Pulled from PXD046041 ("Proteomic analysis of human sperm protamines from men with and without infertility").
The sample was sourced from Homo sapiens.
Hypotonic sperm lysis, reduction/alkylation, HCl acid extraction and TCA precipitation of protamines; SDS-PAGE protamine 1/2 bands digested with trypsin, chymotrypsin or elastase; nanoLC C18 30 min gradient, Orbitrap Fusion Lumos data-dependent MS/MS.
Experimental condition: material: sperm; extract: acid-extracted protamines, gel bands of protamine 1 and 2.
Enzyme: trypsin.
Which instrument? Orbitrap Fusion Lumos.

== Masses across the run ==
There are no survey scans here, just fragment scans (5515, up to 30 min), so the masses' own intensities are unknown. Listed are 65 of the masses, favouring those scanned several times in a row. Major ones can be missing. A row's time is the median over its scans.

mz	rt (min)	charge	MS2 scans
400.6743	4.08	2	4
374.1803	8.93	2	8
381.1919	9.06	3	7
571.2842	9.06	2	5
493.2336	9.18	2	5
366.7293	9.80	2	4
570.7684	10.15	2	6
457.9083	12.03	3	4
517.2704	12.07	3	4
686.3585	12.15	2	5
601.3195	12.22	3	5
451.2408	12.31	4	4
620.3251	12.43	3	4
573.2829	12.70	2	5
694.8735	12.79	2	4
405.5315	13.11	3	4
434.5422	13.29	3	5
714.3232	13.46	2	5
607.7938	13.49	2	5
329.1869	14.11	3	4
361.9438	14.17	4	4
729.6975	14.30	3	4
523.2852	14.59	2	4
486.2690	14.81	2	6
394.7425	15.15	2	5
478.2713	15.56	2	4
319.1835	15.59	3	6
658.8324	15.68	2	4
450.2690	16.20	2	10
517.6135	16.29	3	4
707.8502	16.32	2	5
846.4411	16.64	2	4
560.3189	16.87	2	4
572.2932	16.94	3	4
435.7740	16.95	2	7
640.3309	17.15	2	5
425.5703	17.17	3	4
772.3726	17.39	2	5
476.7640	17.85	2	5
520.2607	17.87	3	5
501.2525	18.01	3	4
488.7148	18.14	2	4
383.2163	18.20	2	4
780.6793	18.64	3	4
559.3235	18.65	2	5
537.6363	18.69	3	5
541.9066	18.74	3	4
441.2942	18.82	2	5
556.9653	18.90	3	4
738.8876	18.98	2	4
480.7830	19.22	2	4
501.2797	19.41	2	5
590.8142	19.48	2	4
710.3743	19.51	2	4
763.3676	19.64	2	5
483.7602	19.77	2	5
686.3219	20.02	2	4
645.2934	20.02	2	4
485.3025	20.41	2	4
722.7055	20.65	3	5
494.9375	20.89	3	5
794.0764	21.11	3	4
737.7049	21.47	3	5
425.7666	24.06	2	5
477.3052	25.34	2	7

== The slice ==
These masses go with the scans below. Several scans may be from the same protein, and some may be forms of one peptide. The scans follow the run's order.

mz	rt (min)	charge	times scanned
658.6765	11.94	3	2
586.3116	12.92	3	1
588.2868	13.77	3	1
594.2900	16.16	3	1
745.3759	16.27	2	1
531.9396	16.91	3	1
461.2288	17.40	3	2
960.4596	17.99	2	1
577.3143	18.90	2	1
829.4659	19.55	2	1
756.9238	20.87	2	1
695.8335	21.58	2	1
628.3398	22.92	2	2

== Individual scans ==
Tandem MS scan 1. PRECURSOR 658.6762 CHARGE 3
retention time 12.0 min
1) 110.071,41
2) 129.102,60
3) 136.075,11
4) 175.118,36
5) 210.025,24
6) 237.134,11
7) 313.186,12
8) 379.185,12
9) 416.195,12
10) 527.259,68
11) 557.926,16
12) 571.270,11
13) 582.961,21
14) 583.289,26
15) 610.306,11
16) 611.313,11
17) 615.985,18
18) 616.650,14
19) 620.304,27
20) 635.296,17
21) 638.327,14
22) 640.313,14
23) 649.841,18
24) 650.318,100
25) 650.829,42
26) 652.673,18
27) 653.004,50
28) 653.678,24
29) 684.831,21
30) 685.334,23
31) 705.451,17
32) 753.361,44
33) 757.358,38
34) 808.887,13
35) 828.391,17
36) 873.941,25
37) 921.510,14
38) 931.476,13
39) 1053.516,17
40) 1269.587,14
Top candidate: KVLQHVSEPQAHQESTR (confidence 99%)
Protein: Sperm acrosome-associated protein 9 (SPACA9, Q96E40)
Annotation: 110.07 [immonium H] | 175.12 [y1] | 237.13 [int HV] | 379.19 [y6 2+] | 527.26 [y9 2+] | 582.96 [y15 3+] | 615.99 [y16 3+] | 620.30 [y5] | 635.30 [y11 2+] | 652.67 [precursor-H2O 3+] | 653.00 [precursor-NH3 3+] | 684.83 [y12 2+] | 685.33 [y12 2+ iso1] | 705.45 [b6] | 753.36 [y13 2+] | 757.36 [y6] | 808.89 [y14-NH3 2+] | 828.39 [y7] | 873.94 [y15 2+] | 921.51 [b8] | 1053.52 [y9] | 1269.59 [y11]

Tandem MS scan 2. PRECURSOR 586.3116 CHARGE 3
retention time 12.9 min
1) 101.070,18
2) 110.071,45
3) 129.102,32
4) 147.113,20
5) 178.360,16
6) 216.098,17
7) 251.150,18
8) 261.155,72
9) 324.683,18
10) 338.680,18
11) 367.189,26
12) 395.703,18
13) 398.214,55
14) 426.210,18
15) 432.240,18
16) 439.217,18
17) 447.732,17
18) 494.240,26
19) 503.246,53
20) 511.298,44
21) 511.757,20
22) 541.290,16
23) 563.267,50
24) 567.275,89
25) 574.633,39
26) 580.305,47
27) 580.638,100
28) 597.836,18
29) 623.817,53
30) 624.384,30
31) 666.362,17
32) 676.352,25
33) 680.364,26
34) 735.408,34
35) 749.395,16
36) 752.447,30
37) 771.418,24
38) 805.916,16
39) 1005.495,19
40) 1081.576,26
Top candidate: HLAHKFC(cam)LTPAGEFK isolated at M+1 (confidence 30%) / other (confidence 70%)
Protein: Nucleosome-remodeling factor subunit BPTF (BPTF, Q12830), if the peptide is right
Annotation: 110.07 [immonium H] | 129.10 [y1-H2O] | 147.11 [y1] | 251.15 [b2] | 439.22 [b7-NH3 2+] | 447.73 [b7 2+] | 503.25 [y9-NH3 2+] | 511.76 [y9 2+] | 580.31 [precursor-NH3 3+] | 580.64 [precursor-NH3 3+ iso1] | 749.40 [y7] | 1005.50 [y9-NH3]

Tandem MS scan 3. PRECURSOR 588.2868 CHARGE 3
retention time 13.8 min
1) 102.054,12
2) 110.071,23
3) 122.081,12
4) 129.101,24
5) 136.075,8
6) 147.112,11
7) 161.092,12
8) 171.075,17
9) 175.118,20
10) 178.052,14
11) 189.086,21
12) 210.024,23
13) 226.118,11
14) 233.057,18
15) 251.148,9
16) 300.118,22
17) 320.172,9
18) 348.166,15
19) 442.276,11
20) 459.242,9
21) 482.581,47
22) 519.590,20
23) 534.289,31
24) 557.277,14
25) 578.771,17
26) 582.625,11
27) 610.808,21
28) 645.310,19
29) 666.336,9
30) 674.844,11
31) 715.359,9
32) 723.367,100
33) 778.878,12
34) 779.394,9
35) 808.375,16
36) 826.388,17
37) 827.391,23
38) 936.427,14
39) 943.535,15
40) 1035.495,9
Top candidate: TSEPQGKVQYGEHFR (confidence 99%)
Protein: Protein FAM209A (FAM209A, Q5JX71)
Annotation: 102.05 [immonium E] | 110.07 [immonium H] | 136.08 [immonium Y] | 161.09 [a2] | 171.08 [b2-H2O] | 175.12 [y1] | 189.09 [b2] | 226.12 [int PQ] | 300.12 [b3-H2O] | 459.24 [y3] | 482.58 [y12 3+] | 610.81 [y10 2+] | 645.31 [y5] | 674.84 [y11 2+] | 723.37 [y12 2+] | 778.88 [y13-H2O 2+] | 808.38 [y6] | 936.43 [y7] | 1035.50 [y8]

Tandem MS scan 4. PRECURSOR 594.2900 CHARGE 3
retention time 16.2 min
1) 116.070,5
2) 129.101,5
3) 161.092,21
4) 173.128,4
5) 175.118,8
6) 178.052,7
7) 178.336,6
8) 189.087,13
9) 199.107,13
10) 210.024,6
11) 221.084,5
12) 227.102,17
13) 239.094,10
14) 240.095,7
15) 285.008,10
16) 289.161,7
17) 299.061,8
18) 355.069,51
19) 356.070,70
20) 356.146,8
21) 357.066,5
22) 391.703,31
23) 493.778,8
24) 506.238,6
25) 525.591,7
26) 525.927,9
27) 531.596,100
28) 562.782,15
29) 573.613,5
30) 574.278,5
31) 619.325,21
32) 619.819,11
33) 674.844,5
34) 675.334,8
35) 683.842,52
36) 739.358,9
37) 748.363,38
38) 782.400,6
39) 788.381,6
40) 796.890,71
Top candidate: TSPEELLNDHARENR (confidence 99%)
Protein: Sperm protein associated with the nucleus on the X chromosome B1 (SPANXB1, Q9NS25) (or a close relative)
Annotation: 161.09 [a2] | 175.12 [y1] | 189.09 [b2] | 199.11 [int PE-CO] | 227.10 [int PE] | 289.16 [y2] | 356.15 [int PEE] | 391.70 [y6 2+] | 506.24 [y8 2+] | 531.60 [y13 3+] | 562.78 [y9 2+] | 619.33 [y10 2+] | 674.84 [y11-H2O 2+] | 675.33 [y11-NH3 2+] | 683.84 [y11 2+] | 739.36 [y12-H2O 2+] | 748.36 [y12 2+] | 782.40 [y6] | 788.38 [y13-NH3 2+] | 796.89 [y13 2+]

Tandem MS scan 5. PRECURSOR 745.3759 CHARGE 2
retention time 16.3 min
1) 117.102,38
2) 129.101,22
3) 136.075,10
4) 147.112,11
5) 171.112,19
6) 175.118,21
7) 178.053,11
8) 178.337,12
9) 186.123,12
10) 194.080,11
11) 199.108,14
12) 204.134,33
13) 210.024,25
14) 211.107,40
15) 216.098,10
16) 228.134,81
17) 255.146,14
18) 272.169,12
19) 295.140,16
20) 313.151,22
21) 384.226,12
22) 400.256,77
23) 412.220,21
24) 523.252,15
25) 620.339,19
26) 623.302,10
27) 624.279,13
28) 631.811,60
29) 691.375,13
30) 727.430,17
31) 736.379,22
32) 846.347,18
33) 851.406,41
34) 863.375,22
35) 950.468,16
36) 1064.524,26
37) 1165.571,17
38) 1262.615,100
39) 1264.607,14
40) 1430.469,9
Top candidate: VQPTNVC(cam)AGYPVGK (confidence 99%)
Protein: Acrosin (ACR, P10323)
Annotation: 129.10 [y1-H2O] | 136.08 [immonium Y] | 147.11 [y1] | 171.11 [int PT-CO] | 186.12 [y2-H2O] | 199.11 [int PT] | 204.13 [y2] | 211.11 [b2-NH3] | 216.10 [int TN] | 228.13 [b2] | 295.14 [int PTN-H2O] | 313.15 [int PTN] | 400.26 [y4] | 412.22 [int PTNV] | 523.25 [b5-NH3] | 620.34 [y6] | 623.30 [y12-NH3 2+] | 631.81 [y12 2+] | 691.38 [y7] | 851.41 [y8] | 950.47 [y9] | 1064.52 [y10] | 1165.57 [y11] | 1262.62 [y12]

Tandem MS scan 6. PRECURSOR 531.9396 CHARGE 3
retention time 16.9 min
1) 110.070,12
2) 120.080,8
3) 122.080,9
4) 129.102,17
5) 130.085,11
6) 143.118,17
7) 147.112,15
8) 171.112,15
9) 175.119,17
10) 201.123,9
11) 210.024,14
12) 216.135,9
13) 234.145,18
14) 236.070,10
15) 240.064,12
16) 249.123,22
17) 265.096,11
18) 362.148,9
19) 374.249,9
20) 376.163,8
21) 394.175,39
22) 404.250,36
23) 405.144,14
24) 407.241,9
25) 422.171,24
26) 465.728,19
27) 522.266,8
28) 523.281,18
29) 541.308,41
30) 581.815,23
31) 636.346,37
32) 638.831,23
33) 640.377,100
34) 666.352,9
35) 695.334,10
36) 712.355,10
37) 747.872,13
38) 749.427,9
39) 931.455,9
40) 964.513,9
Top candidate: VAM(ox)NPTNTIFDAKR (confidence 99%)
Protein: Heat shock-related 70 kDa protein 2 (HSPA2, P54652)
Annotation: 120.08 [immonium F] | 143.12 [a2] | 171.11 [b2] | 175.12 [y1] | 374.25 [y3] | 581.82 [y10 2+] | 636.35 [y5] | 638.83 [y11 2+] | 712.36 [y12 2+] | 747.87 [y13 2+] | 749.43 [y6] | 964.51 [y8]

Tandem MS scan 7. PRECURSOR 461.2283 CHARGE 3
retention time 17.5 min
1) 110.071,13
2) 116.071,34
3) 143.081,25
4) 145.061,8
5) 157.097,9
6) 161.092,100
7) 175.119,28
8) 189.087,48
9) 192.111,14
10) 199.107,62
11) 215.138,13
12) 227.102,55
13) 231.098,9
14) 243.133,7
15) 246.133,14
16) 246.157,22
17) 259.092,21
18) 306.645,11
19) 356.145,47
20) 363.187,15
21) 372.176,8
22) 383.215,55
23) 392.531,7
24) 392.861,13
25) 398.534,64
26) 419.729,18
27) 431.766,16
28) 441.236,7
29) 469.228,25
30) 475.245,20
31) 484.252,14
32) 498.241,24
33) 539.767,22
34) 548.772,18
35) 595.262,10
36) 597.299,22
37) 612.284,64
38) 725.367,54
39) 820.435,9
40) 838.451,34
Compared with scan 4, the neutral mass is about 399.19 Da lighter. Shared peaks include scan 4's b2 and y1. Moved by the same mass, divided by the ion's charge: scan 4's y6 to 383.22 (y3 here), y6 2+ to 192.11 (y3 2+ here), y8 2+ to 306.65 (y5 2+ here), y9 2+ to 363.19 (y6 2+ here), y10 2+ to 419.73 (y7 2+ here).
Top candidate: TSPEELLNDHAR (confidence 99%)
Protein: Sperm protein associated with the nucleus on the X chromosome B1 (SPANXB1, Q9NS25) (or a close relative)
Annotation: 110.07 [immonium H] | 161.09 [a2] | 175.12 [y1] | 189.09 [b2] | 192.11 [y3 2+] | 199.11 [int PE-CO] | 215.14 [int EL-CO] | 227.10 [int PE] | 231.10 [int EE-CO] | 243.13 [int EL] | 246.16 [y2] | 259.09 [int EE] | 306.65 [y5 2+] | 356.15 [int PEE] | 363.19 [y6 2+] | 372.18 [int EEL] | 383.22 [y3] | 398.53 [y10 3+] | 419.73 [y7 2+] | 469.23 [int PEEL] | 475.25 [y8-H2O 2+] | 484.25 [y8 2+] | 498.24 [y4] | 539.77 [y9-H2O 2+] | 548.77 [y9 2+] | 595.26 [y5-NH3] | 597.30 [y10 2+] | 612.28 [y5] | 725.37 [y6] | 820.44 [y7-H2O] | 838.45 [y7]

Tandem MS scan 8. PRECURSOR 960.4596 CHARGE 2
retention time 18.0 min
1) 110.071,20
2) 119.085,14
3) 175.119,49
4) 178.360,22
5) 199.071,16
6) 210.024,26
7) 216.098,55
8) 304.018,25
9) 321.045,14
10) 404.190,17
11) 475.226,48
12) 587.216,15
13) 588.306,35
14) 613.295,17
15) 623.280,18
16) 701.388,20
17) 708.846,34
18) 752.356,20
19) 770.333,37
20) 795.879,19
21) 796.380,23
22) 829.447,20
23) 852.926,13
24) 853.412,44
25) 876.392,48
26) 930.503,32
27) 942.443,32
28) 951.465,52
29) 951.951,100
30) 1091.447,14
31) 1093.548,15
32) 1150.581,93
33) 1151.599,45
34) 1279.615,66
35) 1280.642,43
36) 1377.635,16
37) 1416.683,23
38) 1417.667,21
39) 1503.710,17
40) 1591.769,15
Top candidate: ESISSHEGYTQIIANDR (confidence 99%)
Protein: Protein Flattop (CFAP126, Q5VTH2)
Annotation: 110.07 [immonium H] | 175.12 [y1] | 199.07 [b2-H2O] | 404.19 [y3] | 475.23 [y4] | 588.31 [y5] | 623.28 [b6-H2O] | 701.39 [y6] | 708.85 [y12 2+] | 752.36 [y13 2+] | 770.33 [b7] | 795.88 [y14 2+] | 796.38 [y14 2+ iso1] | 829.45 [y7] | 930.50 [y8] | 951.47 [precursor-H2O 2+] | 951.95 [precursor-NH3 2+] | 1091.45 [b10] | 1093.55 [y9] | 1150.58 [y10] | 1279.62 [y11] | 1416.68 [y12] | 1503.71 [y13]

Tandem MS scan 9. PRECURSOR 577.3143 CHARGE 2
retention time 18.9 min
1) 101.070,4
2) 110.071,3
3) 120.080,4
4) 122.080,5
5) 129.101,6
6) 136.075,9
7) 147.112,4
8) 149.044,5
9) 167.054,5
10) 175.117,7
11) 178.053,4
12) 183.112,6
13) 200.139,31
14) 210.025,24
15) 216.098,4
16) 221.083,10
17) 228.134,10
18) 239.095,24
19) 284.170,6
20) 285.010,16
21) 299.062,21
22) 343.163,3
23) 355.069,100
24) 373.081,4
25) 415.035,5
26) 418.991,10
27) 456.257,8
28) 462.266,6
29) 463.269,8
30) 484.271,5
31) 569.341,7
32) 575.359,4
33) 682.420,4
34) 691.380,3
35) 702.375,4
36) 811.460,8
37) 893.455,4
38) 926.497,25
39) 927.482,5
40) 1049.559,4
Top candidate: NLDELLATHK (confidence 99%)
Protein: Tektin-like protein 1 (TEKTL1, Q8IYK2)
Annotation: 110.07 [immonium H] | 129.10 [y1-H2O] | 147.11 [y1] | 200.14 [a2] | 228.13 [b2] | 284.17 [y2] | 343.16 [b3] | 456.26 [y4] | 569.34 [y5] | 682.42 [y6] | 811.46 [y7] | 926.50 [y8]

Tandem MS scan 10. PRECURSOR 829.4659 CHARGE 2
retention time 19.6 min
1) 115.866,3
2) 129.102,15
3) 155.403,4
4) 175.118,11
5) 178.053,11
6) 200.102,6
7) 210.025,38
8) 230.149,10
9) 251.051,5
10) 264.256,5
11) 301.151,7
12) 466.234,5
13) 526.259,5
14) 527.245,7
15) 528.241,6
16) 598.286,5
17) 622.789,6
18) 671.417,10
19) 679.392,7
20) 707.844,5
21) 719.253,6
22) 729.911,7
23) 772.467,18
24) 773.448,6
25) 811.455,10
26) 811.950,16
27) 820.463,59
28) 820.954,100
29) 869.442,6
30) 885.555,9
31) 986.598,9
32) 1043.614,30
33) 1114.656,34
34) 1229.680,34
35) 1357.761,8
Top candidate: QATKDAGTITGLNVLR (confidence 99%)
Protein: Heat shock-related 70 kDa protein 2 (HSPA2, P54652)
Annotation: 175.12 [y1] | 200.10 [b2] | 230.15 [int TK] | 301.15 [b3] | 526.26 [b5-H2O] | 527.25 [b5-NH3] | 598.29 [b6-NH3] | 671.42 [y6] | 679.39 [y13 2+] | 729.91 [y14 2+] | 772.47 [y7] | 820.46 [precursor-H2O 2+] | 820.95 [precursor-NH3 2+] | 869.44 [b9-NH3] | 885.56 [y8] | 986.60 [y9] | 1043.61 [y10] | 1114.66 [y11] | 1229.68 [y12] | 1357.76 [y13]

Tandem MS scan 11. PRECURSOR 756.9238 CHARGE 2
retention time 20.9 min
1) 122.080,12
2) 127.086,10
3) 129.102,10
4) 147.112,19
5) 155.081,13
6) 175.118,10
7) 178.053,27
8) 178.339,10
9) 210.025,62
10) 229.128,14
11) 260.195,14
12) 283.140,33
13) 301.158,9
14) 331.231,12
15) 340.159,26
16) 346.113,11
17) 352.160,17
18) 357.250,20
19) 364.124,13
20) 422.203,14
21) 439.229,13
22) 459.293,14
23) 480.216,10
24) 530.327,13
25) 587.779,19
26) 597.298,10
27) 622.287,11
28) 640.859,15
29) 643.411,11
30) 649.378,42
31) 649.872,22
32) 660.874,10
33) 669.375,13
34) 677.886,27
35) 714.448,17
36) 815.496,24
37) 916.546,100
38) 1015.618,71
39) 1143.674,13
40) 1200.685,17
Top candidate: SAGPGQVTTALAGAAIK (confidence 99%)
Protein: Golgi-associated RAB2 interactor protein 3 (GARIN3, Q8TC56)
Annotation: 127.09 [int GP-CO] | 129.10 [y1-H2O] | 147.11 [y1] | 155.08 [int GP] | 260.20 [y2] | 283.14 [int PGQ] | 331.23 [y3] | 340.16 [int GPGQ] | 352.16 [b5-H2O] | 459.29 [y5] | 480.22 [b6-H2O] | 530.33 [y6] | 597.30 [b7] | 640.86 [y14-NH3 2+] | 643.41 [y7] | 649.38 [y14 2+] | 669.38 [y15-NH3 2+] | 677.89 [y15 2+] | 714.45 [y8] | 815.50 [y9] | 916.55 [y10] | 1015.62 [y11] | 1143.67 [y12] | 1200.69 [y13]

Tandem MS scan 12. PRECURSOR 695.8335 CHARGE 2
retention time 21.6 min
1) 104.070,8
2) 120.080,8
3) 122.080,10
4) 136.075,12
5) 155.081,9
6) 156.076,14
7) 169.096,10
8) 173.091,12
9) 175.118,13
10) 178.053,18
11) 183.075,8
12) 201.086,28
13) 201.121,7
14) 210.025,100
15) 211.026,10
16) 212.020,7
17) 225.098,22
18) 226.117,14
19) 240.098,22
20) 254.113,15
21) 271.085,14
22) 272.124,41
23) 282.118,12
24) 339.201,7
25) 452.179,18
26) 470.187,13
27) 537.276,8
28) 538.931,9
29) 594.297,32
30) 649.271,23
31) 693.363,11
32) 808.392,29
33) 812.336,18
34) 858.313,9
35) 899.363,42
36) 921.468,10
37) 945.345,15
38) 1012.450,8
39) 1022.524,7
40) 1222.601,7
Top candidate: (pyro)-QQETLDVGSFQR (confidence 99%)
Protein: Ciliary microtubule inner protein 2A (CIMIP2A, Q6J272)
Annotation: 120.08 [immonium F] | 175.12 [y1] | 240.10 [b2] | 272.12 [int DVG] | 452.18 [b4-H2O] | 470.19 [b4] | 537.28 [y4] | 594.30 [y5] | 693.36 [y6] | 808.39 [y7] | 921.47 [y8] | 1022.52 [y9]

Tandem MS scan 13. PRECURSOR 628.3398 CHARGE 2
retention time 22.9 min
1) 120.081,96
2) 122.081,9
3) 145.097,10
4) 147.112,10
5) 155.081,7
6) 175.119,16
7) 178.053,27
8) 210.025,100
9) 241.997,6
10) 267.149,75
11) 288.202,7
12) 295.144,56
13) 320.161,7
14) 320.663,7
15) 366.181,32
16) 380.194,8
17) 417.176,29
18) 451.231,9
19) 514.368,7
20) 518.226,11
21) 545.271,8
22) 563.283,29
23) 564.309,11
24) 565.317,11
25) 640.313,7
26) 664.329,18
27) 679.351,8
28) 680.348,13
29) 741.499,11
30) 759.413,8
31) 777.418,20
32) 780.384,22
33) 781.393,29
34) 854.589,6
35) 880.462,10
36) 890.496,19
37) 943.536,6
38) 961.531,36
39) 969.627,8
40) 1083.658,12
Top candidate: FFALLTPTW(diox)K (confidence 85%) / other (confidence 15%)
Protein: Acrosin-binding protein (ACRBP, Q8NEB7)
Annotation: 120.08 [immonium F] | 147.11 [y1] | 267.15 [a2] | 295.14 [b2] | 366.18 [b3] | 417.18 [int PTW(diox)] | 518.23 [int TPTW(diox)] | 545.27 [y4-H2O] | 563.28 [y4] | 664.33 [y5] | 777.42 [y6] | 890.50 [y7] | 961.53 [y8]

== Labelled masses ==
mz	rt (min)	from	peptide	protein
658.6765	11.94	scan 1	KVLQHVSEPQAHQESTR	SPACA9
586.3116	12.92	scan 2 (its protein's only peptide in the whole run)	HLAHKFC(cam)LTPAGEFK isolated at M+1 (only a guess)	BPTF, if the peptide is right (rests on one peptide)
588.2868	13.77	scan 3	TSEPQGKVQYGEHFR	FAM209A
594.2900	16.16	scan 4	TSPEELLNDHARENR	SPANXB1 (or a close relative)
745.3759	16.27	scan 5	VQPTNVC(cam)AGYPVGK	ACR
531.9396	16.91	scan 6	VAM(ox)NPTNTIFDAKR	HSPA2
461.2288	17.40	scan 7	TSPEELLNDHAR	SPANXB1 (or a close relative)
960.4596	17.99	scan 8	ESISSHEGYTQIIANDR	CFAP126
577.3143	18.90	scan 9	NLDELLATHK	TEKTL1
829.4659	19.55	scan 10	QATKDAGTITGLNVLR	HSPA2
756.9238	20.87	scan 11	SAGPGQVTTALAGAAIK	GARIN3
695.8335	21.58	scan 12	(pyro)-QQETLDVGSFQR	CIMIP2A
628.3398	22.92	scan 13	FFALLTPTW(diox)K	ACRBP

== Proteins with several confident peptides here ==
- Scans 4 and 7: 2 peptides of Sperm protein associated with the nucleus on the X chromosome B1 (SPANXB1, Q9NS25). These scans cover residues 68-82 of its 103 residues. Each could also come from a close relative.
- Scans 6 and 10: 2 peptides of Heat shock-related 70 kDa protein 2 (HSPA2, P54652). These scans cover residues 60-73 and 157-172 of its 639 residues.